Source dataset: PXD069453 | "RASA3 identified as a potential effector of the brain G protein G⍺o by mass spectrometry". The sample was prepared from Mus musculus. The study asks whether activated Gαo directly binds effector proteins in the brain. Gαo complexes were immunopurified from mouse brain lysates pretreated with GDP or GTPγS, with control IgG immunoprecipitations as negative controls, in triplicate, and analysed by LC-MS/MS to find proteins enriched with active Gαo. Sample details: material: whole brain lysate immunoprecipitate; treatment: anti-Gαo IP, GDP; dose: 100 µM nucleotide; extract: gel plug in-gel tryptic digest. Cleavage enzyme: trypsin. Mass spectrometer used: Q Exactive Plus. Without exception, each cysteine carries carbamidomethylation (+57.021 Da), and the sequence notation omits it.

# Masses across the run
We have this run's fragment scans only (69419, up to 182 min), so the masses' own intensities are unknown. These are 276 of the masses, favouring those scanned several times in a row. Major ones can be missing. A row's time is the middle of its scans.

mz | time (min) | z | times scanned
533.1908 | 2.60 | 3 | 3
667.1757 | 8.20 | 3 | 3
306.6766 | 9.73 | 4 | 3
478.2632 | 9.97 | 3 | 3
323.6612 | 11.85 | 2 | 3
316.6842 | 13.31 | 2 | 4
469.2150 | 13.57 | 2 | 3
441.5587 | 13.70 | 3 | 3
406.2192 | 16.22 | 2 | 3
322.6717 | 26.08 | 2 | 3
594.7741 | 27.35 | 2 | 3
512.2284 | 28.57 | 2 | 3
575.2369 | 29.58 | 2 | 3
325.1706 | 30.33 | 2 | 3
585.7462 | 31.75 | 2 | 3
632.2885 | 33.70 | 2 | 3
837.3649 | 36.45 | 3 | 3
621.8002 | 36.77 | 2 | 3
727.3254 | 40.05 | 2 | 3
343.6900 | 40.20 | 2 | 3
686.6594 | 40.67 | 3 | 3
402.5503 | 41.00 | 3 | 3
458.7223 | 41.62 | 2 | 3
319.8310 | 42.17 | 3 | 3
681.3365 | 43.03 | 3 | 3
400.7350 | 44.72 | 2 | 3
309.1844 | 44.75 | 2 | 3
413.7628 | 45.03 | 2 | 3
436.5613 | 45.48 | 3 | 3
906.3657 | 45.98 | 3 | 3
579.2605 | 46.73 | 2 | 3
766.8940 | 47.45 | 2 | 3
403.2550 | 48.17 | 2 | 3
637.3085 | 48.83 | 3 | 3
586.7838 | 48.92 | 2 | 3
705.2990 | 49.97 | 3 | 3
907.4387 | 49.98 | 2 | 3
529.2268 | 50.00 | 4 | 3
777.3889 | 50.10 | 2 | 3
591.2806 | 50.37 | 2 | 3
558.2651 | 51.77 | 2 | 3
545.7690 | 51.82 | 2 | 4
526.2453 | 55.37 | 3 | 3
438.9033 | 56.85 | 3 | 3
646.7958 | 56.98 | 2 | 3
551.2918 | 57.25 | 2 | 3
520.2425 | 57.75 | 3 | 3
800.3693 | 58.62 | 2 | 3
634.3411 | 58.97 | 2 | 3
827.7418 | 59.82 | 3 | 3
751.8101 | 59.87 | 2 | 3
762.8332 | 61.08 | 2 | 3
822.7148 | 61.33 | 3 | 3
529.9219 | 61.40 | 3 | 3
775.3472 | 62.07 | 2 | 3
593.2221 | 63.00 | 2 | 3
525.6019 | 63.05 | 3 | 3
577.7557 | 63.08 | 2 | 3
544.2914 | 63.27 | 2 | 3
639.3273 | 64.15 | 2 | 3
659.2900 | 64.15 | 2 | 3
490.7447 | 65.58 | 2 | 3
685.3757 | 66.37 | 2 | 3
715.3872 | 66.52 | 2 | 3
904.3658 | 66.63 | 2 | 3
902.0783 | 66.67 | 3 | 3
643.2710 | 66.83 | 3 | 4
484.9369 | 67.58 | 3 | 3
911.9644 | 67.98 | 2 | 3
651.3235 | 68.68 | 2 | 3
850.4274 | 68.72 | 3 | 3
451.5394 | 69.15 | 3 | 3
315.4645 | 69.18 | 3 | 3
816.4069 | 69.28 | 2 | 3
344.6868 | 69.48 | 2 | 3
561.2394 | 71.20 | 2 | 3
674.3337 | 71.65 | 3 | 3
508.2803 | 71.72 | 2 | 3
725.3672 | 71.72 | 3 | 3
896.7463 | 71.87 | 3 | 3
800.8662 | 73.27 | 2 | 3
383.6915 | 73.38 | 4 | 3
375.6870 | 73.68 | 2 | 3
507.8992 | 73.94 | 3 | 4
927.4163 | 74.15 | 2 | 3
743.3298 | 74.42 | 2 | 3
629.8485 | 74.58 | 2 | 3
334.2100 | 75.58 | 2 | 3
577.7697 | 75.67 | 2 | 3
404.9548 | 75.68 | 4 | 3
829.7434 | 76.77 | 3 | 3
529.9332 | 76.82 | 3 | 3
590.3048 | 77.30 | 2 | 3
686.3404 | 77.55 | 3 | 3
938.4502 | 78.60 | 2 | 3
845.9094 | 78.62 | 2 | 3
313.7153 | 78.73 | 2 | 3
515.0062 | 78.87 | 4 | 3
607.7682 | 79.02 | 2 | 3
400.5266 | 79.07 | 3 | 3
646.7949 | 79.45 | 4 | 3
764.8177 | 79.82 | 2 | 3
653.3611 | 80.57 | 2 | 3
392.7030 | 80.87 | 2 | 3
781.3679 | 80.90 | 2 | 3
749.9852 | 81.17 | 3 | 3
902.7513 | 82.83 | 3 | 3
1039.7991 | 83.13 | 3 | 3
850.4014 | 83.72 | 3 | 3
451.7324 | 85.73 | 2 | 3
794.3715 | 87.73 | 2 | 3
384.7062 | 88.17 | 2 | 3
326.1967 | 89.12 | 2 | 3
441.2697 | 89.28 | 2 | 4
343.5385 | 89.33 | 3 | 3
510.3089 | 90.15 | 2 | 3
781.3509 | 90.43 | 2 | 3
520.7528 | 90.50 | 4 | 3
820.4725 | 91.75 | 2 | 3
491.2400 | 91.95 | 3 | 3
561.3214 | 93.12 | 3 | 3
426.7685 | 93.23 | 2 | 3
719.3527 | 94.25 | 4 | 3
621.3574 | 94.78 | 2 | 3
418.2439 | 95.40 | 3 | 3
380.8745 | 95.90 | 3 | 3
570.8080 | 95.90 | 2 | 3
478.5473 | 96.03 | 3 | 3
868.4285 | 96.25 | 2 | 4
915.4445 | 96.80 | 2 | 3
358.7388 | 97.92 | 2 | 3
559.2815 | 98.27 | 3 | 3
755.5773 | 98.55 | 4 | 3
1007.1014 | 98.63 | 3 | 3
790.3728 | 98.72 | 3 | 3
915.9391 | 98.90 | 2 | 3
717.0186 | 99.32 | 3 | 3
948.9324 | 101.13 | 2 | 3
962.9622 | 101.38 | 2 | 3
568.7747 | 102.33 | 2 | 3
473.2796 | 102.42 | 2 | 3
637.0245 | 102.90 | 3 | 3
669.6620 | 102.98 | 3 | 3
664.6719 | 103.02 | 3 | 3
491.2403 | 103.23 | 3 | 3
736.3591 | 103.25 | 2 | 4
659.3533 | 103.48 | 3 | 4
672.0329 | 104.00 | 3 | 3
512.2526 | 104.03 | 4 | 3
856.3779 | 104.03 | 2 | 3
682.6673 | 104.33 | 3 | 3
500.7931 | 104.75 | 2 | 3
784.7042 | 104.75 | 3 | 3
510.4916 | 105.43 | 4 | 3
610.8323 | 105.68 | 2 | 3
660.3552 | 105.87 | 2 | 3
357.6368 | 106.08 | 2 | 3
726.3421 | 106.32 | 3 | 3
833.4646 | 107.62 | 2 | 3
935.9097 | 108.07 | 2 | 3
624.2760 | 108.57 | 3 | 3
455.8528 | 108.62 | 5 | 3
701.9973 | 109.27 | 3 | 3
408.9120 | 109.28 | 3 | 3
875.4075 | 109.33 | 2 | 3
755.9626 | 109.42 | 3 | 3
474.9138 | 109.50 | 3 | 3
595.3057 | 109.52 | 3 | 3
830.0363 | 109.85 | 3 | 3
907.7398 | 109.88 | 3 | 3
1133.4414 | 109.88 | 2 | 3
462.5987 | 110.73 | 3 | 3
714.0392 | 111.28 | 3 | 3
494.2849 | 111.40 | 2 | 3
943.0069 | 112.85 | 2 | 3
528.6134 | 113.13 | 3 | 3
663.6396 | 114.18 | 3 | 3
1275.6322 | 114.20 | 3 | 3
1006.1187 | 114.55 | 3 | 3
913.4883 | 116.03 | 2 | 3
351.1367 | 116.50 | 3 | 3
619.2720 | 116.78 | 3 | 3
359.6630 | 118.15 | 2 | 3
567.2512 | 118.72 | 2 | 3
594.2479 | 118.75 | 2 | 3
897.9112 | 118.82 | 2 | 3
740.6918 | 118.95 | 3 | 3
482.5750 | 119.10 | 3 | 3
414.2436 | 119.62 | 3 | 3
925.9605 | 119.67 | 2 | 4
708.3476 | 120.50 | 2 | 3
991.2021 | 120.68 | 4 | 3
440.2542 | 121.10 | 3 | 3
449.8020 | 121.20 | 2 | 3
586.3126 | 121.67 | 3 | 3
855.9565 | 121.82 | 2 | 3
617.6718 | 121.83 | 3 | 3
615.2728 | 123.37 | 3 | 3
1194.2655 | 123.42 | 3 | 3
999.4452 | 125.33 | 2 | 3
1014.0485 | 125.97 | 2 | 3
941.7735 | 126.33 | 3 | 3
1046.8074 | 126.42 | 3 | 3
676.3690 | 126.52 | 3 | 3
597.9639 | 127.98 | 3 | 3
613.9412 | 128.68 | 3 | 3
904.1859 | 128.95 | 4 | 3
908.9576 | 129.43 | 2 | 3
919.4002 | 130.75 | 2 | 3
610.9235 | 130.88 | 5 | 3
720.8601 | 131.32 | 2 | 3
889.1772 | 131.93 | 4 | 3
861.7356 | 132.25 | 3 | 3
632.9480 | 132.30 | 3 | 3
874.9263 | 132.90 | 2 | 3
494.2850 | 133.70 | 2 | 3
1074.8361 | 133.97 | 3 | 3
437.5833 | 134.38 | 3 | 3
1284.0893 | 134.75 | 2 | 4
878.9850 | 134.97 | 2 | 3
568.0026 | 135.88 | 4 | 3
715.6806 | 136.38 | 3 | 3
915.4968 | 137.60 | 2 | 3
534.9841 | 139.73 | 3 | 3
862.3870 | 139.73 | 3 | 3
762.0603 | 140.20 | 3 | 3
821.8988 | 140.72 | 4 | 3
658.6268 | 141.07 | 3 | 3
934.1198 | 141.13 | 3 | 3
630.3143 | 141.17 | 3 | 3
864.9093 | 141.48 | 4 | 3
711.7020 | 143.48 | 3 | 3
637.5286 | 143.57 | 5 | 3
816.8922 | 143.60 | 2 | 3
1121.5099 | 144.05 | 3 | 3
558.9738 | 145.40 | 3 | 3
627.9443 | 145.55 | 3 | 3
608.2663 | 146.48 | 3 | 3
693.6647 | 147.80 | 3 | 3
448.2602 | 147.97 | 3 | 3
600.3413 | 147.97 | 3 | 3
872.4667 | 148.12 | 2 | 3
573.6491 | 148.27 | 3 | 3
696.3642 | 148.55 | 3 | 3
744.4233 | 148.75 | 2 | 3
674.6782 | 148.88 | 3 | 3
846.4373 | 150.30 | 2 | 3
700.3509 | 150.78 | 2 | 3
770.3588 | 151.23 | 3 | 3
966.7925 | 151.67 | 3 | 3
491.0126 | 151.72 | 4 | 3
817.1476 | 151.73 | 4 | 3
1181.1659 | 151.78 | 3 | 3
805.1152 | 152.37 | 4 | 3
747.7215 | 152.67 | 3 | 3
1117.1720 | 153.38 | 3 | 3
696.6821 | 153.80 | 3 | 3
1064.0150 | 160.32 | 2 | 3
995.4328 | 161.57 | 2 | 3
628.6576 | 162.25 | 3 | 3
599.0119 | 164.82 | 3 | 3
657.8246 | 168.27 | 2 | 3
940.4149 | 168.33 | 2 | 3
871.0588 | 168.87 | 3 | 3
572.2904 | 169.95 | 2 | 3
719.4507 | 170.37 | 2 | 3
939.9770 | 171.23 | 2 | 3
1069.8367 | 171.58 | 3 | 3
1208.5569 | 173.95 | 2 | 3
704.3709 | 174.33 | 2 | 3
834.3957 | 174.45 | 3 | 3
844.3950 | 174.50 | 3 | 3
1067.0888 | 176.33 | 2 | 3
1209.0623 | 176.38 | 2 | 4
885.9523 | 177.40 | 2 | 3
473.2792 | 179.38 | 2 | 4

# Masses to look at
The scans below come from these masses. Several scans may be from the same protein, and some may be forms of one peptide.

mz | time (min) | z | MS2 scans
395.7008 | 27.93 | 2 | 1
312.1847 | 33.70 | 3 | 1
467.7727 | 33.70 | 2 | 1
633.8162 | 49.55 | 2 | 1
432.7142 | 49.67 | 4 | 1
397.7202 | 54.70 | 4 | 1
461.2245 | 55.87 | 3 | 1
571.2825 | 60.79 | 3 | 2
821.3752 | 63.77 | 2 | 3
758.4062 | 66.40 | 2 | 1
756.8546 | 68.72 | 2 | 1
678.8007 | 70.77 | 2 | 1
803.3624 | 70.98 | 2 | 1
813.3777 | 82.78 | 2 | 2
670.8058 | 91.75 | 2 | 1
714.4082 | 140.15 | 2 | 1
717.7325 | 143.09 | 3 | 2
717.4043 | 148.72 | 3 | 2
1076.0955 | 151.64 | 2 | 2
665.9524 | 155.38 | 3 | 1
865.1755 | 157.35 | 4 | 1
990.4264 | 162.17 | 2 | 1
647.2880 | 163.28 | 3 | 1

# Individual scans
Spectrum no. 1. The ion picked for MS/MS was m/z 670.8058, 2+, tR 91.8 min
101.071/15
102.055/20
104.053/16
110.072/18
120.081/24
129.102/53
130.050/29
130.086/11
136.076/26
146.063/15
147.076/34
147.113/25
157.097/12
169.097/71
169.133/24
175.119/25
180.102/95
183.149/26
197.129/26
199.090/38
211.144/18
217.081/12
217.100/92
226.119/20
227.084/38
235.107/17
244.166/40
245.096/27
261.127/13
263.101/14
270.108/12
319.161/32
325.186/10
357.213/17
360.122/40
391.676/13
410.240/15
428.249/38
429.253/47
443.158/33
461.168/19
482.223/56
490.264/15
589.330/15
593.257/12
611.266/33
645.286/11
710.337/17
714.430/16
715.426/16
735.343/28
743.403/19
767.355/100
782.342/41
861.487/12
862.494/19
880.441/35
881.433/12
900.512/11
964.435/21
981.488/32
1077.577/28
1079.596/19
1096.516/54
Top hit: (+26.02)-AM(+15.99)DTLGVEYGDK [90%]
Protein: Guanine nucleotide-binding protein G(o) subunit alpha (Gnao1, P18872)
Explained peaks: 767.355 (y7), 217.100 (a2), 482.223 (y4), 1096.516 (y10), 129.102 (y1-H2O), 360.122 (b3), 227.084 (b2-H2O), 880.441 (y8), 611.266 (y5), 443.158 (b4-H2O), 981.488 (y9), 319.161 (y3), 245.096 (b2), 136.076 (imm. Y), 147.113 (y1), 102.055 (imm. E), 461.168 (b4), 710.337 (y6), 104.053 (imm. M), 593.257 (y5-H2O), 130.086 (y1-NH3)

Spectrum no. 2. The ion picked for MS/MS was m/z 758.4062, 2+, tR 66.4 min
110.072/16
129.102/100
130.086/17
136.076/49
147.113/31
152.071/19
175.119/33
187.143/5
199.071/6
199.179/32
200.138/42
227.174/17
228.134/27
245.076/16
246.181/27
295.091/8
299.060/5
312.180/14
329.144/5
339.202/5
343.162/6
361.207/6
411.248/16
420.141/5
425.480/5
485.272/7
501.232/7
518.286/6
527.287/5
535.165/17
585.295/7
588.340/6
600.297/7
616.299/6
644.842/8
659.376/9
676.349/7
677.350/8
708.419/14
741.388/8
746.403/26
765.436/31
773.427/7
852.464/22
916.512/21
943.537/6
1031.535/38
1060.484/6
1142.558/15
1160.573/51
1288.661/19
Top hit: NLKEDGISAAK(+27.99)DVK [85%]
Protein: Guanine nucleotide-binding protein G(o) subunit alpha (Gnao1, P18872)
Explained peaks: 129.102 (y1-H2O), 1160.573 (y11), 200.138 (a2), 1031.535 (y10), 147.113 (y1), 228.134 (b2), 246.181 (y2), 746.403 (y7), 916.512 (y9), 1288.661 (y12), 130.086 (y1-NH3), 245.076 (internal-ED), 1142.558 (y11-H2O), 659.376 (y6), 644.842 (y12++), 600.297 (b5), 485.272 (b4), 676.349 (b13-H2O++), 361.207 (y3), 343.162 (internal-AK(+27.99)D), 588.340 (y5), 339.202 (b3-NH3)

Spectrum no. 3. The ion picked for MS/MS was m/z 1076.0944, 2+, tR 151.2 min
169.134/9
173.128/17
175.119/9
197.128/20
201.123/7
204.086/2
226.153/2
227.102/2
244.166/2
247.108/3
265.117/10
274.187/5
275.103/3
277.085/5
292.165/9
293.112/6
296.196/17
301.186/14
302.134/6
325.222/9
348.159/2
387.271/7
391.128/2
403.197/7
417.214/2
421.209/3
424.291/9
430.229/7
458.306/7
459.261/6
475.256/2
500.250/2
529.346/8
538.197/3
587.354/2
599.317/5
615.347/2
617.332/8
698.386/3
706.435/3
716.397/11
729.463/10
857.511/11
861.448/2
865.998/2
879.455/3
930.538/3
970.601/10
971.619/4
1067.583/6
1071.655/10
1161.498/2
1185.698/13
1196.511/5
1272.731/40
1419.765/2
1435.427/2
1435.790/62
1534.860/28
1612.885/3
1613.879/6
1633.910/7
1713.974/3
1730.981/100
Top hit: Q(+0.98)YKPVVYSNTIQSLAAIVR [98%]
Protein: Guanine nucleotide-binding protein G(o) subunit alpha (Gnao1, P18872)
Explained peaks: 1730.981 (y16), 1435.790 (y13), 1272.731 (y12), 1534.860 (y14), 197.128 (internal-PV), 173.128 (internal-SL-CO), 296.196 (internal-PVV), 1185.698 (y11), 716.397 (b6), 857.511 (y8), 970.601 (y9), 265.117 (a2), 729.463 (y7), 1071.655 (y10), 169.134 (internal-PV-CO), 175.119 (y1), 292.165 (internal-YK), 325.222 (internal-KPV), 424.291 (internal-KPVV), 617.332 (b5), 529.346 (y5), 458.306 (y4), 403.197 (b3-H2O), 430.229 (internal-TIQS), 1633.910 (y15), 387.271 (y3), 201.123 (internal-SL), 1067.583 (parent-NH3++), 459.261 (internal-PVVY), 293.112 (b2), 599.317 (b5-H2O), 274.187 (y2), 421.209 (b3), 275.103 (b2-H2O), 698.386 (b6-H2O), 1713.974 (y16-NH3), 879.455 (b7), 226.153 (internal-KP), 865.998 (y16++), 500.250 (b4-H2O), 861.448 (b7-H2O)

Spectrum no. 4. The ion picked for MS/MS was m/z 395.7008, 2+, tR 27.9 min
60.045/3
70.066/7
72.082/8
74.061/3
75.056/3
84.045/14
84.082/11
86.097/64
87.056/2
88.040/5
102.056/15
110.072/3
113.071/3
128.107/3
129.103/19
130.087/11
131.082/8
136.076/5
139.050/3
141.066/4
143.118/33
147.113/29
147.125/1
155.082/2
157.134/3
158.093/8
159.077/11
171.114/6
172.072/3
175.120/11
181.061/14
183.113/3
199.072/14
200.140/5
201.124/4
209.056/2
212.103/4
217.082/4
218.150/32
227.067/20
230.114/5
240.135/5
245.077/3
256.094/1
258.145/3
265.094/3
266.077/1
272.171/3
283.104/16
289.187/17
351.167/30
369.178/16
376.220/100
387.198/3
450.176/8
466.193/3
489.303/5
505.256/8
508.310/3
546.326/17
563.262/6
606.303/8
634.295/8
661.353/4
Top hit: EDGISAAK [99%]
Protein: Guanine nucleotide-binding protein G(o) subunit alpha (Gnao1, P18872)
Explained peaks: 376.220 (y4), 86.097 (imm. L/I), 143.118 (internal-GI-CO), 218.150 (y2), 147.113 (y1), 227.067 (b2-H2O), 129.103 (y1-H2O), 546.326 (y6), 289.187 (y3), 102.056 (a1), 84.045 (imm. E-H2O), 130.087 (y1-NH3), 159.077 (internal-SA), 84.082 (imm. K-NH3), 131.082 (internal-SA-CO), 171.114 (internal-GI), 200.140 (y2-H2O), 240.135 (internal-GIS-H2O), 88.040 (imm. D), 230.114 (internal-SAA), 489.303 (y5), 217.082 (a2), 141.066 (internal-SA-H2O), 201.124 (y2-NH3), 212.103 (internal-SAA-H2O), 661.353 (y7), 60.045 (imm. S), 258.145 (internal-GIS), 245.077 (b2)

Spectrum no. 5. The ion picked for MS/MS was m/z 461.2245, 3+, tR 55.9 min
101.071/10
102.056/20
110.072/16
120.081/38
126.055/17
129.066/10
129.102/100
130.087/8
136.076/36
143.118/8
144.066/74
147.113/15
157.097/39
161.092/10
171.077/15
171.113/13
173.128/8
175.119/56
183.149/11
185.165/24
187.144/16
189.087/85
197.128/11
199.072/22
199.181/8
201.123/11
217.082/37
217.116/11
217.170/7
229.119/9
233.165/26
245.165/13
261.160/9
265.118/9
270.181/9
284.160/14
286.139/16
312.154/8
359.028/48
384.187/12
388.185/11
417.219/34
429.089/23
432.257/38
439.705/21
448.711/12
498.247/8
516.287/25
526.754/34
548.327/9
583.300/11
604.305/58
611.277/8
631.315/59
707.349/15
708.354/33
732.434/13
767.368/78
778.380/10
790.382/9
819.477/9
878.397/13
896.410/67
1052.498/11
Top hit: DTLGVEYGDKER [99%]
Protein: Guanine nucleotide-binding protein G(o) subunit alpha (Gnao1, P18872)
Explained peaks: 189.087 (a2), 767.368 (y6), 896.410 (y7), 604.305 (y5), 175.119 (y1), 432.257 (y3), 217.082 (b2), 136.076 (imm. Y), 526.754 (y9++), 199.072 (b2-H2O), 439.705 (y7-H2O++), 102.056 (imm. E), 286.139 (internal-GVE), 878.397 (y7-H2O), 448.711 (y7++), 384.187 (y6++), 1052.498 (y9), 583.300 (y10++), 270.181 (internal-LGV), 312.154 (b3-H2O), 498.247 (y8++)

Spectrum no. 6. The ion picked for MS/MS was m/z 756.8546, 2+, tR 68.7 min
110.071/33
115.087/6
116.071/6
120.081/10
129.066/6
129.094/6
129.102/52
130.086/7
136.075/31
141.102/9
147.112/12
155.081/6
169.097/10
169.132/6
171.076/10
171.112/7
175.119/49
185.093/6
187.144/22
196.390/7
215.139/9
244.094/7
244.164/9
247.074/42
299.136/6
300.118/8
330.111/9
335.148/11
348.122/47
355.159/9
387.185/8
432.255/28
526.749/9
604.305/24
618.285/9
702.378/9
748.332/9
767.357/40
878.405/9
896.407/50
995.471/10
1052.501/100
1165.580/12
Relative to scan 5, the neutral mass is about 131.04 Da heavier. Shared peaks include that scan's y1, y3, y5, y6, y7, y9 and y9++. Moved by the same mass: scan 5's b2 to 348.122 (b3 here).
Top hit: MDTLGVEYGDKER [99%]
Protein: Guanine nucleotide-binding protein G(o) subunit alpha (Gnao1, P18872)
Explained peaks: 1052.501 (y9), 896.407 (y7), 175.119 (y1), 348.122 (b3), 247.074 (b2), 767.357 (y6), 136.075 (imm. Y), 432.255 (y3), 604.305 (y5), 187.144 (internal-TL-CO), 1165.580 (y10), 995.471 (y8), 330.111 (b3-H2O), 748.332 (parent-NH3++), 878.405 (y7-H2O), 215.139 (internal-TL), 526.749 (y9++), 387.185 (internal-DTLG), 171.112 (internal-LG)

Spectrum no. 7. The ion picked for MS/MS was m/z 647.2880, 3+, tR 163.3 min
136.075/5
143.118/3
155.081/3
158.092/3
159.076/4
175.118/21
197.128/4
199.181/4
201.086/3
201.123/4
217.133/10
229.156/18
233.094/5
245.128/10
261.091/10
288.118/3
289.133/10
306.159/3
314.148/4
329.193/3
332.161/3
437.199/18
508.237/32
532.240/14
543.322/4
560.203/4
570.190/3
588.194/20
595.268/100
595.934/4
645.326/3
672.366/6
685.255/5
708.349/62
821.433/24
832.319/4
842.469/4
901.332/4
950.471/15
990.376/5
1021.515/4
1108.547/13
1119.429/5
Top hit: MED(-18.01)TEPFSAELLSAMMR [45%] or MEDT(-18.01)EPFSAELLSAMMR [30%] or MEDTE(-18.01)PFSAELLSAMMR [10%]
The doubt is over which residue is modified.
Protein: Guanine nucleotide-binding protein G(o) subunit alpha (Gnao1, P18872)
Explained peaks under the best match: 595.268 (y5), 708.349 (y6), 508.237 (y4), 821.433 (y7), 175.118 (y1), 588.194 (b5), 437.199 (y3), 950.471 (y8), 532.240 (internal-PFSAE), 1108.547 (y10), 217.133 (internal-PF-CO), 245.128 (internal-PF), 289.133 (y2-NH3), 261.091 (b2), 1119.429 (b10), 685.255 (b6), 990.376 (b9), 233.094 (a2), 1021.515 (y9), 314.148 (internal-PFS-H2O), 560.203 (a5), 832.319 (b7), 201.123 (internal-LS), 159.076 (internal-SA), 901.332 (b8-H2O), 306.159 (y2), 158.092 (y1-NH3), 645.326 (internal-PFSAEL), 201.086 (internal-AE), 570.190 (b5-H2O), 288.118 (internal-SAE), 332.161 (internal-PFS)

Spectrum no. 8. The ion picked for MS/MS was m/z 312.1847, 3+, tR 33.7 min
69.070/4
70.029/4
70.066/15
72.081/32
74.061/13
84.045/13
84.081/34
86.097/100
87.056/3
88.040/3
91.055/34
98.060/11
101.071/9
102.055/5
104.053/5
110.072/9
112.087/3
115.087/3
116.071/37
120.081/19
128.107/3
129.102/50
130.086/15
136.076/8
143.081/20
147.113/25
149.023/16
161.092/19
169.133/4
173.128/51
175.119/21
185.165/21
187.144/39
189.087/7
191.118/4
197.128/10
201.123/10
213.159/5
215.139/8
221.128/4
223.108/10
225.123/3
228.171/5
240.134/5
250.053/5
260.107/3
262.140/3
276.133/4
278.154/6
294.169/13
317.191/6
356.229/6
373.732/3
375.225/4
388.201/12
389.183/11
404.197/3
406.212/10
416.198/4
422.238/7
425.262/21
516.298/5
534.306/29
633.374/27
Top hit: STIVKQMK [99%]
Protein: Guanine nucleotide-binding protein G(o) subunit alpha (Gnao1, P18872) (or a close relative)
Explained peaks: 86.097 (imm. L/I), 129.102 (y1-H2O), 84.081 (imm. K-NH3), 72.081 (imm. V), 534.306 (y4), 633.374 (y5), 147.113 (y1), 161.092 (a2), 130.086 (y1-NH3), 84.045 (imm. Q-NH3), 74.061 (y1++), 388.201 (y3-H2O), 389.183 (y3-NH3), 406.212 (y3), 101.071 (imm. Q), 189.087 (b2), 278.154 (y2), 317.191 (y5++), 356.229 (internal-VKQ), 104.053 (imm. M), 516.298 (y4-H2O), 373.732 (y6++)

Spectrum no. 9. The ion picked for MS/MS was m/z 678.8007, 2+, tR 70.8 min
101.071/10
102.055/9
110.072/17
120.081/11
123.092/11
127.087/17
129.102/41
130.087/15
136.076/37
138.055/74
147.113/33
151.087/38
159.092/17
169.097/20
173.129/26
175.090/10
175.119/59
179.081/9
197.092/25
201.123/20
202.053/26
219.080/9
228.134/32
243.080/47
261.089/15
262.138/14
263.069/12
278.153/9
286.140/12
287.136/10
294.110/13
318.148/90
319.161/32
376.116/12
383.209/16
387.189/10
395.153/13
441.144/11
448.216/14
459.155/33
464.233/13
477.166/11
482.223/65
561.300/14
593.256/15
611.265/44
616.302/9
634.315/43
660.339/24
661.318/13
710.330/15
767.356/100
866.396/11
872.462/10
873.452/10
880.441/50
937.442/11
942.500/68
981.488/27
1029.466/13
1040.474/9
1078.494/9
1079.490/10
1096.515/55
Against scan 1, this peptide measures about 15.99 Da heavier. The peaks in common include that scan's y3, y4, y5, y6, y7, y8, y9 and y10. Shifted by that mass: scan 1's b2 to 261.089, b3 to 376.116, b4 to 477.166.
Top hit: (+42.01)-AM(+15.99)DTLGVEYGDK [85%]
Protein: Guanine nucleotide-binding protein G(o) subunit alpha (Gnao1, P18872)
Explained peaks: 767.356 (y7), 482.223 (y4), 1096.515 (y10), 880.441 (y8), 243.080 (b2-H2O), 611.265 (y5), 129.102 (y1-H2O), 136.076 (imm. Y), 459.155 (b4-H2O), 147.113 (y1), 319.161 (y3), 981.488 (y9), 197.092 (b2-CH4SO), 261.089 (b2), 130.087 (y1-NH3), 593.256 (y5-H2O), 710.330 (y6), 262.138 (y2), 263.069 (internal-M(+15.99)D), 376.116 (b3), 286.140 (internal-GVE), 477.166 (b4), 1079.490 (y10-NH3), 387.189 (internal-DTLG), 1078.494 (y10-H2O), 102.055 (imm. E)

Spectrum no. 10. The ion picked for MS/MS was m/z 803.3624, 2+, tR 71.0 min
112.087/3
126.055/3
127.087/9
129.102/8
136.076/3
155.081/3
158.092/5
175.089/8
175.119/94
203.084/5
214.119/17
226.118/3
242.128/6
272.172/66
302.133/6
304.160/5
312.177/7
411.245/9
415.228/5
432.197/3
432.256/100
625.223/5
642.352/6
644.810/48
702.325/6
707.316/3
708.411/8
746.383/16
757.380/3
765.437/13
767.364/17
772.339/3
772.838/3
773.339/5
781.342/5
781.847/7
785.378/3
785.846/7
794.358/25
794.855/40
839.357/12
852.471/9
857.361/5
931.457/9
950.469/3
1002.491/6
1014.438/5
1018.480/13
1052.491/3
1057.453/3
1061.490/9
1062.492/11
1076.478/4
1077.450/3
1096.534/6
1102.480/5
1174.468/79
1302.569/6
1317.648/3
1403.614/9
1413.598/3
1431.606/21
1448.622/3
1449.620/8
Top hit: none found

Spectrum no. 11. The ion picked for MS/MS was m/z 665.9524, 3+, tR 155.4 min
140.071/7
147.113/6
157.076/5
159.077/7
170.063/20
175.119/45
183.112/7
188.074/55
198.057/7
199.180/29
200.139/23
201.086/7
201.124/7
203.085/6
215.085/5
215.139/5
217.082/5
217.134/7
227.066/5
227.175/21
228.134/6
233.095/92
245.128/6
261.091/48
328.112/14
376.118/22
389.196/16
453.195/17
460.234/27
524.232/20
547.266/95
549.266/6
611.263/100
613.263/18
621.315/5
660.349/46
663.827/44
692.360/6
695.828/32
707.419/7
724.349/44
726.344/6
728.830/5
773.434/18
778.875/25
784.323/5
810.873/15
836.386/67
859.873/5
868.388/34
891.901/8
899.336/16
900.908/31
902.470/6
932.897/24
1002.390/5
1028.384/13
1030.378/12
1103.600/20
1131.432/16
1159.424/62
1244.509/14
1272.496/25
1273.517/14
Top hit: MEDTEPFSAELLSAMM(+15.99)R and a sodium ion in place of a proton (+21.982 Da), position not fixed by the fragments [50%] or MEDTEPFSAELLSAM(+15.99)MR plus a sodium ion in place of a proton (+21.982 Da), site not determined [40%]
The doubt is over which residue is modified.
Protein: Guanine nucleotide-binding protein G(o) subunit alpha (Gnao1, P18872)
Explained peaks under the best match: 611.263 (y5), 547.266 (y5-CH4SO), 233.095 (a2), 836.386 (y15-CH4SO++), 1159.424 (b10), 261.091 (b2), 660.349 (y6-CH4SO), 175.119 (y1), 724.349 (y6), 663.827 (y12-CH4SO++), 868.388 (y15++), 695.828 (y12++), 199.180 (internal-LL-CO), 460.234 (y4-CH4SO), 778.875 (y14-CH4SO++), 376.118 (b3), 227.175 (internal-LL), 524.232 (y4), 773.434 (y7-CH4SO), 453.195 (y3), 1131.432 (a10), 389.196 (y3-CH4SO), 810.873 (y14++), 217.134 (internal-PF-CO), 201.124 (internal-LS), 159.077 (internal-SA), 183.112 (internal-LS-H2O), 245.128 (internal-PF), 203.085 (internal-AM), 217.082 (internal-DT), 859.873 (y15-NH3++)

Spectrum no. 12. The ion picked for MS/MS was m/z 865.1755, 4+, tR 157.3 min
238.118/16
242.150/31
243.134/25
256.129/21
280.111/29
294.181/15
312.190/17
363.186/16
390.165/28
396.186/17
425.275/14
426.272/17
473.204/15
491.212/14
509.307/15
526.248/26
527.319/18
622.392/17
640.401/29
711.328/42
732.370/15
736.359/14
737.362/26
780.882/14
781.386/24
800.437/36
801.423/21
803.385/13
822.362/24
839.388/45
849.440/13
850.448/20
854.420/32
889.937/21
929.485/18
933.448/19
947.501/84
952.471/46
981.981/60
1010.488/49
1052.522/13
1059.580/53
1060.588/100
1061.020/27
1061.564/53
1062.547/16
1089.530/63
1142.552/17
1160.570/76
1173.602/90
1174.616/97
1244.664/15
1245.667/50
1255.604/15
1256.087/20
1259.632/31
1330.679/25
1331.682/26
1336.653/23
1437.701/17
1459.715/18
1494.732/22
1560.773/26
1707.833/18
Top hit: KSPLTICFPEYTGPSAFTEAVAHIQGQYESK with an M+1 precursor [99%]
Protein: a variant or close relative of Guanine nucleotide-binding protein G(o) subunit alpha (Gnao1, P18872)
Explained peaks: 1173.602 (b10), 947.501 (b8), 1160.570 (y10), 1089.530 (y9), 981.981 (y18++), 1010.488 (y19++), 952.471 (y8), 839.388 (y7), 711.328 (y6), 800.437 (b7), 854.420 (y15++), 1259.632 (y11), 242.150 (internal-IQ), 640.401 (b6), 390.165 (internal-PEY), 1061.020 (y20++), 526.248 (y4), 1331.682 (y12 isotope), 1560.773 (y14), 1330.679 (y12), 781.386 (y14++ isotope), 822.362 (y7-NH3), 1336.653 (b11), 1494.732 (b13), 889.937 (y16++), 256.129 (internal-TGP), 933.448 (y17++), 929.485 (b8-H2O), 1459.715 (y13), 1707.833 (y15), 527.319 (b5), 312.190 (b6-NH3++), 622.392 (b6-H2O), 426.272 (b4), 1142.552 (y21++), 1437.701 (b12), 238.118 (internal-TGP-H2O), 363.186 (y3), 509.307 (b5-H2O), 1255.604 (y23++), 732.370 (internal-PLTICF), 425.275 (internal-PLTI), 491.212 (internal-PEYT), 780.882 (y14++), 1052.522 (y20-NH3++)

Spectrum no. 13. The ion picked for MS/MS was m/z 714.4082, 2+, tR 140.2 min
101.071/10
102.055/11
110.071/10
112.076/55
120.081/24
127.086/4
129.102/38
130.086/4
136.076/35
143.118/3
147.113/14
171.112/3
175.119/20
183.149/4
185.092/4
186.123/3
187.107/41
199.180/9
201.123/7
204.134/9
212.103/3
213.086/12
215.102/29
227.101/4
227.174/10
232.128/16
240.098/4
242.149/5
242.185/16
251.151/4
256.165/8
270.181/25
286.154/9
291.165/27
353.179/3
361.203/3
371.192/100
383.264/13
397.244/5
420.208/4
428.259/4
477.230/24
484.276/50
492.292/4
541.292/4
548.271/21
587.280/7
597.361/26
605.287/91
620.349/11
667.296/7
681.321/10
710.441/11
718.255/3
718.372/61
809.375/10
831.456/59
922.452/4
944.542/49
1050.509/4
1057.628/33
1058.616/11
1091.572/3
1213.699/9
Top hit: DVK(+27.99)LLLLGAGESGK [90%]
Protein: Guanine nucleotide-binding protein G(o) subunit alpha (Gnao1, P18872)
Explained peaks: 371.192 (b3), 605.287 (y7), 718.372 (y8), 831.456 (y9), 484.276 (b4), 944.542 (y10), 187.107 (a2), 129.102 (y1-H2O), 1057.628 (y11), 215.102 (b2), 291.165 (y3), 597.361 (b5), 270.181 (internal-K(+27.99)L), 477.230 (y5), 548.271 (y6), 242.185 (internal-K(+27.99)L-CO), 147.113 (y1), 383.264 (internal-K(+27.99)LL), 102.055 (imm. E), 710.441 (b6), 227.174 (internal-LL), 199.180 (internal-LL-CO), 204.134 (y2), 256.165 (internal-VK(+27.99)), 587.280 (y7-H2O), 242.149 (internal-LGA), 130.086 (y1-NH3), 420.208 (y4), 186.123 (y2-H2O), 353.179 (b3-H2O), 143.118 (internal-LG-CO), 171.112 (internal-LG)

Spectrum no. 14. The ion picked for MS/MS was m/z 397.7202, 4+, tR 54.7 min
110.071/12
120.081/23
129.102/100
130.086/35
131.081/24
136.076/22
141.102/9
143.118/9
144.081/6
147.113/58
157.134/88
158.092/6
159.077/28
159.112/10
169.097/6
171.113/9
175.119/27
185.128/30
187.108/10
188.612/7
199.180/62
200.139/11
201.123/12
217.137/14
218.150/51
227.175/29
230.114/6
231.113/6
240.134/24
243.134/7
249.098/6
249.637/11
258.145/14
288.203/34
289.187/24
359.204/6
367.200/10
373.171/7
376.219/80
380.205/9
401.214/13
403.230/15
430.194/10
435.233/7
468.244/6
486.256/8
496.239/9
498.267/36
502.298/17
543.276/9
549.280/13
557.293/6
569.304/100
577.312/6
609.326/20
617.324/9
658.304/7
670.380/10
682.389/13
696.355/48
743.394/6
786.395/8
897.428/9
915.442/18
Relative to scan 4, this peptide measures about 797.46 Da heavier. Recurring here: scan 4's y1, y2, y3 and y4.
Top hit: AIEKN(+0.98)LKEDGISAAK [95%]
Protein: Guanine nucleotide-binding protein G(o) subunit alpha (Gnao1, P18872)
Explained peaks: 129.102 (y1-H2O), 157.134 (a2), 376.219 (y4), 147.113 (y1), 218.150 (y2), 130.086 (y1-NH3), 185.128 (b2), 289.187 (y3), 240.134 (internal-GIS-H2O), 258.145 (internal-GIS), 201.123 (y2-NH3), 200.139 (y2-H2O), 430.194 (internal-KEDG), 670.380 (b6), 486.256 (internal-IEKN(+0.98)), 188.612 (y4++), 373.171 (internal-EKN(+0.98)), 557.293 (b5), 230.114 (internal-SAA)

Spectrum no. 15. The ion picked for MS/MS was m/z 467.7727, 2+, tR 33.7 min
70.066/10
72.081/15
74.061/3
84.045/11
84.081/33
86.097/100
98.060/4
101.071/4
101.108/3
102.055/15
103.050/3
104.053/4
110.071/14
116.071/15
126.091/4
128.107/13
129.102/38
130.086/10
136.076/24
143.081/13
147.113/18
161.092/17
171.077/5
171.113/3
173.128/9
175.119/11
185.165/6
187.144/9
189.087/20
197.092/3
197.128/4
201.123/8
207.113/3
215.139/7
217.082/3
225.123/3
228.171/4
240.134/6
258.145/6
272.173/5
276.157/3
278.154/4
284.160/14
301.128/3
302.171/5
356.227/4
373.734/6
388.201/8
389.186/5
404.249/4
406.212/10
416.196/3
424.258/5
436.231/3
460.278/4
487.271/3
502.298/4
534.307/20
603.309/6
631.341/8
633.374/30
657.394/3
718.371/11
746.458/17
The same neutral mass as scan 8, at another charge and at about the same time. The peaks in common include scan 8's b2, y1, y2, y3, y4, y5 and y6++.
Top hit: STIVKQMK [99%]
Protein: Guanine nucleotide-binding protein G(o) subunit alpha (Gnao1, P18872) (or a close relative)
Explained peaks: 86.097 (imm. L/I), 129.102 (y1-H2O), 84.081 (imm. K-NH3), 633.374 (y5), 534.307 (y4), 189.087 (b2), 147.113 (y1), 161.092 (a2), 746.458 (y6), 72.081 (imm. V), 284.160 (b3-H2O), 84.045 (imm. Q-NH3), 130.086 (y1-NH3), 406.212 (y3), 187.144 (internal-TI-CO), 388.201 (y3-H2O), 215.139 (internal-TI), 373.734 (y6++), 389.186 (y3-NH3), 302.171 (b3), 171.077 (b2-H2O), 424.258 (y7++), 228.171 (internal-VK), 356.227 (internal-VKQ), 197.128 (internal-TI-H2O), 278.154 (y2), 101.071 (imm. Q), 104.053 (imm. M), 74.061 (imm. T), 487.271 (internal-VKQM), 657.394 (b6), 101.108 (imm. K)

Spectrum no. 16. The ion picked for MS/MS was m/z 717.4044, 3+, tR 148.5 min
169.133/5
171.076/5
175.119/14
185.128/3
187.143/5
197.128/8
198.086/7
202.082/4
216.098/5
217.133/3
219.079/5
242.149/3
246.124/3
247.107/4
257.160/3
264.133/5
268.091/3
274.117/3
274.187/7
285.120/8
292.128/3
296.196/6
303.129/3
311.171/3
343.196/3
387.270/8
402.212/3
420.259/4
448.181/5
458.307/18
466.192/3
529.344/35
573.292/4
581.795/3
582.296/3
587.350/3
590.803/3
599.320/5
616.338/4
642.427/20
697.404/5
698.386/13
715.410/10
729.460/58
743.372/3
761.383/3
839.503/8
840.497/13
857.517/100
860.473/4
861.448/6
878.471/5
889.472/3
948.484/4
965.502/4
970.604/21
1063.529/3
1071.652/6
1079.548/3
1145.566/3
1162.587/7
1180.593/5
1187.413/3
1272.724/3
Relative to scan 3, the neutral mass is about 0.98 Da lighter. Recurring here: that scan's y3, y4, y5, y7, y8, y9, y10 and y12. Shifted by that mass: scan 3's b2 to 292.128, b5 to 616.338, b6 to 715.410, b7 to 878.471.
Top hit: QYKPVVYSNTIQSLAAIVR [99%]
Protein: Guanine nucleotide-binding protein G(o) subunit alpha (Gnao1, P18872)
Explained peaks: 857.517 (y8), 729.460 (y7), 529.344 (y5), 970.604 (y9), 642.427 (y6), 458.307 (y4), 175.119 (y1), 840.497 (y8-NH3), 698.386 (b6-NH3), 715.410 (b6), 387.270 (y3), 285.120 (internal-SNT-H2O), 839.503 (y8-H2O), 197.128 (internal-PV), 274.187 (y2), 198.086 (internal-NT-H2O), 1162.587 (b10-H2O), 296.196 (internal-PVV), 1071.652 (y10), 861.448 (b7-NH3), 878.471 (b7), 216.098 (internal-NT), 169.133 (internal-PV-CO), 599.320 (b5-NH3), 264.133 (a2), 697.404 (b6-H2O), 1180.593 (b10), 948.484 (b8-NH3), 202.082 (internal-SN), 420.259 (y8-H2O++), 965.502 (b8), 616.338 (b5), 242.149 (internal-IQ), 303.129 (internal-SNT), 1079.548 (b9), 1272.724 (y12), 582.296 (b10-H2O++ isotope), 581.795 (b10-H2O++), 257.160 (y2-NH3), 292.128 (b2), 343.196 (internal-TIQ), 274.117 (b2-H2O), 590.803 (b10++), 402.212 (b3-H2O), 185.128 (internal-LA), 466.192 (internal-YSNT)

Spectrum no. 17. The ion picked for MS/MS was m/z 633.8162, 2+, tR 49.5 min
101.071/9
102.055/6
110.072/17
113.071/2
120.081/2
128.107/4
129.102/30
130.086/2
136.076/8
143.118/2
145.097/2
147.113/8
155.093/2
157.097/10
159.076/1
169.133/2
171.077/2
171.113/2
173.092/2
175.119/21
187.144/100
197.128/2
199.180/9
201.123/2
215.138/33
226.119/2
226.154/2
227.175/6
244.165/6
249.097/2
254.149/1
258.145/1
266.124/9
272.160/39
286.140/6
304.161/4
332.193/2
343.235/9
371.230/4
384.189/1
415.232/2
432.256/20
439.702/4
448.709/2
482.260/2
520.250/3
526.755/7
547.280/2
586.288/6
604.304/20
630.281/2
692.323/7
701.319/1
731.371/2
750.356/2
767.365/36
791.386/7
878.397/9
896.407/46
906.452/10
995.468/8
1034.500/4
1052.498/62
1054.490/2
Against scan 5, this peptide measures about 115.03 Da lighter. Shared peaks include that scan's y3, y5, y6, y6++, y7, y7++, y9 and y9++.
Top hit: TLGVEYGDKER [90%]
Protein: Guanine nucleotide-binding protein G(o) subunit alpha (Gnao1, P18872)
Explained peaks: 187.144 (a2), 1052.498 (y9), 896.407 (y7), 272.160 (b3), 767.365 (y6), 215.138 (b2), 129.102 (internal-GV-CO), 175.119 (y1), 432.256 (y3), 604.304 (y5), 157.097 (internal-GV), 343.235 (a4), 878.397 (y7-H2O), 995.468 (y8), 136.076 (imm. Y), 526.755 (y9++), 586.288 (y5-H2O), 286.140 (internal-GVE), 244.165 (a3), 102.055 (imm. E), 304.161 (y2), 1034.500 (y9-H2O), 371.230 (b4), 439.702 (y7-H2O++), 547.280 (y4), 482.260 (b5-H2O), 143.118 (internal-LG-CO), 171.113 (internal-LG), 448.709 (y7++), 415.232 (y3-NH3), 197.128 (b2-H2O), 254.149 (b3-H2O), 258.145 (internal-KE), 384.189 (y6++)

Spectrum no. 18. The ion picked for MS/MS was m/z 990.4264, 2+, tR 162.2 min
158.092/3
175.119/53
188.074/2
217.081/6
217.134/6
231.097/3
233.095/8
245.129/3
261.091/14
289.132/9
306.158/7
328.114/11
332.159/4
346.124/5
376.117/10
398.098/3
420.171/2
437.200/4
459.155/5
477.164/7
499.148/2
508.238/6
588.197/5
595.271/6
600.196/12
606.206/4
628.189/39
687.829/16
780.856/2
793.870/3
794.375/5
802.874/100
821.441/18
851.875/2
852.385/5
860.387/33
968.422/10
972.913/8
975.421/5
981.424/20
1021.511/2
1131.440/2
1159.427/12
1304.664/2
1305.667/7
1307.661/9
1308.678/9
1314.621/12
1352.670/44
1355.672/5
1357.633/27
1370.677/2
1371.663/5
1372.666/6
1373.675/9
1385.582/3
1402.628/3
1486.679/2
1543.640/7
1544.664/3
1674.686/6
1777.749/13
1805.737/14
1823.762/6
Top hit: MEDTEPFSAELLSAMMR + a sodium ion in place of a proton (+21.982 Da) (site open) [90%]
Protein: Guanine nucleotide-binding protein G(o) subunit alpha (Gnao1, P18872)
Explained peaks: 802.874 (y14++), 175.119 (y1), 1352.670 (y12), 628.189 (b5), 860.387 (y15++), 981.424 (parent-H2O++), 821.441 (y7), 1805.737 (b16), 261.091 (b2), 1777.749 (a16), 1159.427 (b10), 600.196 (a5), 328.114 (internal-EDT-H2O), 376.117 (b3), 289.132 (y2-NH3), 233.095 (a2), 306.158 (y2), 1543.640 (b14), 477.164 (b4), 217.081 (internal-DT), 217.134 (internal-PF-CO), 508.238 (y4), 1674.686 (b15), 595.271 (y5), 346.124 (internal-EDT), 794.375 (y14-H2O++ isotope), 459.155 (b4-H2O), 437.200 (y3), 332.159 (internal-PFS), 793.870 (y14-H2O++), 245.129 (internal-PF), 158.092 (y1-NH3), 1385.582 (b12), 1486.679 (y13-NH3), 1021.511 (y9), 851.875 (y15-NH3++), 420.171 (y3-NH3)

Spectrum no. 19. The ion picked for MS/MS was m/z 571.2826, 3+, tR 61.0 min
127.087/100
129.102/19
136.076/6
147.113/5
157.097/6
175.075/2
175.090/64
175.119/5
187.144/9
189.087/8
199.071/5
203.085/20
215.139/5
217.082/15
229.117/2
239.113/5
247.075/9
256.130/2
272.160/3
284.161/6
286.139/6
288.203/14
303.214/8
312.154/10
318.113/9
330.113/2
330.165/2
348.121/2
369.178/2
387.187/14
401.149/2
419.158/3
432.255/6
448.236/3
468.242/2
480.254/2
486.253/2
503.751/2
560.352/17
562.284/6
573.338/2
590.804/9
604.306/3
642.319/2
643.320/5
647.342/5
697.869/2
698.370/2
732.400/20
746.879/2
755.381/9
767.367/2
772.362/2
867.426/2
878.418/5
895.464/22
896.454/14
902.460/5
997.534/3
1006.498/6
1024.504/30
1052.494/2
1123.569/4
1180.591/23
Top hit: AMDTLGVEYGDKERK [99%]
Protein: Guanine nucleotide-binding protein G(o) subunit alpha (Gnao1, P18872)
Explained peaks: 175.090 (a2), 1024.504 (y8), 1180.591 (y10), 895.464 (y7), 732.400 (y6), 203.085 (b2), 129.102 (y1-H2O), 560.352 (y4), 217.082 (internal-DT), 387.187 (internal-DTLG), 312.154 (internal-DTL-H2O), 187.144 (internal-TL-CO), 247.075 (internal-MD), 755.381 (y13++), 318.113 (b3), 590.804 (y10++), 189.087 (internal-DT-CO), 303.214 (y2), 136.076 (imm. Y), 157.097 (internal-GV), 432.255 (y3), 286.139 (internal-GVE), 1006.498 (y8-H2O), 562.284 (y9++), 647.342 (y11++), 215.139 (internal-TL), 199.071 (internal-DT-H2O), 147.113 (y1), 1123.569 (y9), 272.160 (internal-TLG), 448.236 (y7++), 419.158 (b4), 698.370 (y12++ isotope), 348.121 (internal-MDT), 330.165 (internal-DTL), 401.149 (b4-H2O), 330.113 (internal-MDT-H2O), 503.751 (y8-H2O++), 229.117 (internal-VE), 697.869 (y12++)

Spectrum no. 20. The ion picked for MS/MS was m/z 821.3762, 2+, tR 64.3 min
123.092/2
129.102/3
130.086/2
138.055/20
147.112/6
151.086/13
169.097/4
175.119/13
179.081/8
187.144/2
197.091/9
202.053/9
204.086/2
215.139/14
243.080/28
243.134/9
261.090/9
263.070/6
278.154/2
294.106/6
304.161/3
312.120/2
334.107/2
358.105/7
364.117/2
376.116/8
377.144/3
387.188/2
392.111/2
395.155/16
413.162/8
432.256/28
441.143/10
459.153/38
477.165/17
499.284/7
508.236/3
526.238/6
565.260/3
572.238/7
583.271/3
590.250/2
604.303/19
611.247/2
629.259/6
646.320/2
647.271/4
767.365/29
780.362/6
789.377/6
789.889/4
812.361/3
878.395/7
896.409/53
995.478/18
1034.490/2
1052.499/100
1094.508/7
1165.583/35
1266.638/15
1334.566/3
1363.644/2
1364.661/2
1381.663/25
Compared with scan 9, this peptide measures about 285.15 Da heavier. Shared peaks include scan 9's b2, b3 and b4. Moved by the same mass: that scan's y1 to 432.256 (y3 here), y3 to 604.303 (y5 here), y4 to 767.365 (y6 here), y5 to 896.409 (y7 here), y6 to 995.478 (y8 here).
Top hit: (+42.01)-AM(+15.99)DTLGVEYGDKER [85%]
Protein: Guanine nucleotide-binding protein G(o) subunit alpha (Gnao1, P18872)
Explained peaks: 1052.499 (y9), 896.409 (y7), 459.153 (b4-H2O), 1165.583 (y10), 767.365 (y6), 243.080 (b2-H2O), 432.256 (y3), 1381.663 (y12), 604.303 (y5), 995.478 (y8), 477.165 (b4), 1266.638 (y11), 215.139 (internal-TL), 175.119 (y1), 197.091 (b2-CH4SO), 261.090 (b2), 376.116 (b3), 358.105 (b3-H2O), 878.395 (y7-H2O), 572.238 (b5-H2O), 789.377 (parent-CH4SO++), 263.070 (internal-M(+15.99)D), 629.259 (b6-H2O), 647.271 (b6), 583.271 (b6-CH4SO), 304.161 (y2), 812.361 (parent-H2O++), 312.120 (b3-CH4SO), 1363.644 (y12-H2O), 1034.490 (y9-H2O), 590.250 (b5), 187.144 (internal-TL-CO), 387.188 (internal-DTLG), 364.117 (internal-M(+15.99)DT)

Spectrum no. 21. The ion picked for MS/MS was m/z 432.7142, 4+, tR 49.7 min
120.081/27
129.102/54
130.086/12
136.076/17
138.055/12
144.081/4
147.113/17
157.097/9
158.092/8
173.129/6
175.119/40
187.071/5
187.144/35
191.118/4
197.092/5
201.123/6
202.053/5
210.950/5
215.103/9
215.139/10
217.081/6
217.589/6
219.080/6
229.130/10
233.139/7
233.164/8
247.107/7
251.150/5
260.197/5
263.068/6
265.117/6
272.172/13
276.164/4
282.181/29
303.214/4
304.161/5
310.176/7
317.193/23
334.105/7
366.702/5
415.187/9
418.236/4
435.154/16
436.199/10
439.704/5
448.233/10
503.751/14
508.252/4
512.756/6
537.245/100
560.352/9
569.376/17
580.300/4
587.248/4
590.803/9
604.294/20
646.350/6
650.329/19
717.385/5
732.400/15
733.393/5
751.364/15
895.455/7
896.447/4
Relative to scan 19, this peptide measures about 16.00 Da heavier. The peaks in common include scan 19's y1, y2, y4, y6, y7, y7++ and y10++. Shifted by that mass: that scan's b2 to 219.080, b3 to 334.105, b4 to 435.154.
Top hit: AM(+15.99)DTLGVEYGDKERK [99%]
Protein: Guanine nucleotide-binding protein G(o) subunit alpha (Gnao1, P18872)
Explained peaks: 129.102 (y1-H2O), 147.113 (y1), 136.076 (imm. Y), 435.154 (b4), 732.400 (y6), 503.751 (y8-H2O++), 130.086 (y1-NH3), 448.233 (y7++), 560.352 (y4), 590.803 (y10++), 334.105 (b3), 895.455 (y7), 512.756 (y8++), 219.080 (b2), 366.702 (y6++), 587.248 (b6-H2O), 303.214 (y2)

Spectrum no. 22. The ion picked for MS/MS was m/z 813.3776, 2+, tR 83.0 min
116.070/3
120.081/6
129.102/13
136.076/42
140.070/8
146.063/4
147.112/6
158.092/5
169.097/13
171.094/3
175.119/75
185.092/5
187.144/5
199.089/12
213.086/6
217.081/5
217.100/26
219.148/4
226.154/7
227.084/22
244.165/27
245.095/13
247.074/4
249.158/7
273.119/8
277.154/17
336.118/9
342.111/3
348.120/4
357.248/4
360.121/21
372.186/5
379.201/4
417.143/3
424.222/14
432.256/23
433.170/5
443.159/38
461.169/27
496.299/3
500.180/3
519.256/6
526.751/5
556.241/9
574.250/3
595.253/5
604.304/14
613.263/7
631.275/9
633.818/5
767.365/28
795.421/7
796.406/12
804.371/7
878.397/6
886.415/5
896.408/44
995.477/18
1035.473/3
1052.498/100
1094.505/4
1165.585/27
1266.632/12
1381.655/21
Compared with scan 1, the neutral mass is about 285.14 Da heavier. The peaks in common include that scan's b2, b3 and b4. Moved by the same mass: that scan's y1 to 432.256 (y3 here), y3 to 604.304 (y5 here), y4 to 767.365 (y6 here), y5 to 896.408 (y7 here), y6 to 995.477 (y8 here).
Top hit: (+26.02)-AM(+15.99)DTLGVEYGDKER [85%]
Protein: Guanine nucleotide-binding protein G(o) subunit alpha (Gnao1, P18872)
Explained peaks: 1052.498 (y9), 175.119 (y1), 896.408 (y7), 136.076 (imm. Y), 443.159 (b4-H2O), 767.365 (y6), 1165.585 (y10), 461.169 (b4), 217.100 (a2), 432.256 (y3), 227.084 (b2-H2O), 360.121 (b3), 1381.655 (y12), 995.477 (y8), 604.304 (y5), 245.095 (b2), 1266.632 (y11), 631.275 (b6), 336.118 (internal-YGD), 556.241 (b5-H2O), 804.371 (parent-H2O++), 613.263 (b6-H2O), 878.397 (y7-H2O), 526.751 (y9++), 217.081 (internal-DT), 158.092 (y1-NH3), 633.818 (y11++), 342.111 (b3-H2O), 1035.473 (y9-NH3), 574.250 (b5)

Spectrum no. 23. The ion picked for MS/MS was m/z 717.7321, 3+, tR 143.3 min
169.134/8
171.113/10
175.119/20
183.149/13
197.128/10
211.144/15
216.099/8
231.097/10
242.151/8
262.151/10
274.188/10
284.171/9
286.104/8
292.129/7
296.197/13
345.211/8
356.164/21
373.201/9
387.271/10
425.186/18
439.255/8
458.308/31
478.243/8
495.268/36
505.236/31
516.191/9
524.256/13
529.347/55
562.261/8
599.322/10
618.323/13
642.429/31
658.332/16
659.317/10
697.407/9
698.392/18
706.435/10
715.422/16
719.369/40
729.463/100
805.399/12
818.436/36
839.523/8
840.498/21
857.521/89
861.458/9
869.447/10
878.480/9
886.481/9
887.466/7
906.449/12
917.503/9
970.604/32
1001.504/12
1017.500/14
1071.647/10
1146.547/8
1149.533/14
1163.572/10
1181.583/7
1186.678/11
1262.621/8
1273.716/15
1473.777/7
Same neutral mass as scan 3, in a different charge state, but 8 min earlier. A modification may sit on another residue here, which would move the fragments between the two sites. Shared peaks include scan 3's y2, y3, y4, y5, y7, y8, y9 and y10.
Top hit: QYKPVVYSN(+0.98)TIQSLAAIVR [98%]
Protein: Guanine nucleotide-binding protein G(o) subunit alpha (Gnao1, P18872)
Explained peaks: 729.463 (y7), 857.521 (y8), 529.347 (y5), 970.604 (y9), 642.429 (y6), 458.308 (y4), 840.498 (y8-NH3), 175.119 (y1), 698.392 (b6-NH3), 715.422 (b6), 1273.716 (y12), 296.197 (internal-PVV), 1186.678 (y11), 197.128 (internal-PV), 599.322 (b5-NH3), 1071.647 (y10), 1163.572 (b10-H2O), 387.271 (y3), 274.188 (y2), 697.407 (b6-H2O), 878.480 (b7), 861.458 (b7-NH3), 242.151 (internal-IQ), 216.099 (internal-QS), 169.134 (internal-PV-CO), 1181.583 (b10), 292.129 (b2)

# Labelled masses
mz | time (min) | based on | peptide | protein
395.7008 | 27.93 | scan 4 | EDGISAAK | Gnao1
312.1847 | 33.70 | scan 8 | STIVKQMK | Gnao1 (or a close relative)
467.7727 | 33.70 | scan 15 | STIVKQMK | Gnao1 (or a close relative)
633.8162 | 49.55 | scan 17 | TLGVEYGDKER | Gnao1
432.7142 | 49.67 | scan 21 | AM(+15.99)DTLGVEYGDKERK | Gnao1
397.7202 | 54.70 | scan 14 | AIEKN(+0.98)LKEDGISAAK | Gnao1
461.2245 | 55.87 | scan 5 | DTLGVEYGDKER | Gnao1
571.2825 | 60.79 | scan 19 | AMDTLGVEYGDKERK | Gnao1
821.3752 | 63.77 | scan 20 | (+42.01)-AM(+15.99)DTLGVEYGDKER | Gnao1
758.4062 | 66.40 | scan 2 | NLKEDGISAAK(+27.99)DVK | Gnao1
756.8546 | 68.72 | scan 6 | MDTLGVEYGDKER | Gnao1
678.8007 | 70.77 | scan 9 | (+42.01)-AM(+15.99)DTLGVEYGDK | Gnao1
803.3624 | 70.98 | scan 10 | unassigned | -
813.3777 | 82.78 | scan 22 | (+26.02)-AM(+15.99)DTLGVEYGDKER | Gnao1
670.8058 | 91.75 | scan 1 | (+26.02)-AM(+15.99)DTLGVEYGDK | Gnao1
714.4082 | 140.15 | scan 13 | DVK(+27.99)LLLLGAGESGK | Gnao1
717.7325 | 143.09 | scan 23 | QYKPVVYSN(+0.98)TIQSLAAIVR | Gnao1
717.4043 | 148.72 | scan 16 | QYKPVVYSNTIQSLAAIVR | Gnao1
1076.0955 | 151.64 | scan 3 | Q(+0.98)YKPVVYSNTIQSLAAIVR | Gnao1
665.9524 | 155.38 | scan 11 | MEDTEPFSAELLSAMM(+15.99)R with a sodium ion in place of a proton (+21.982 Da) (unlocalised) (site uncertain) | Gnao1
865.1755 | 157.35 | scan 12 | KSPLTICFPEYTGPSAFTEAVAHIQGQYESK with an M+1 precursor | a variant or close relative of Gnao1
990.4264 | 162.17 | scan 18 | MEDTEPFSAELLSAMMR with a sodium ion in place of a proton (+21.982 Da) (unlocalised) | Gnao1
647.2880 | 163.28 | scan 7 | MED(-18.01)TEPFSAELLSAMMR (site uncertain) | Gnao1

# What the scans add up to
- Scans 1, 2, 3, 4, 5, 6, 7, 8, 9, 11, 12, 13, 14, 15, 16, 17, 18, 19, 20, 21, 22 and 23: 14 peptides of Guanine nucleotide-binding protein G(o) subunit alpha (Gnao1, P18872) or of its close relatives.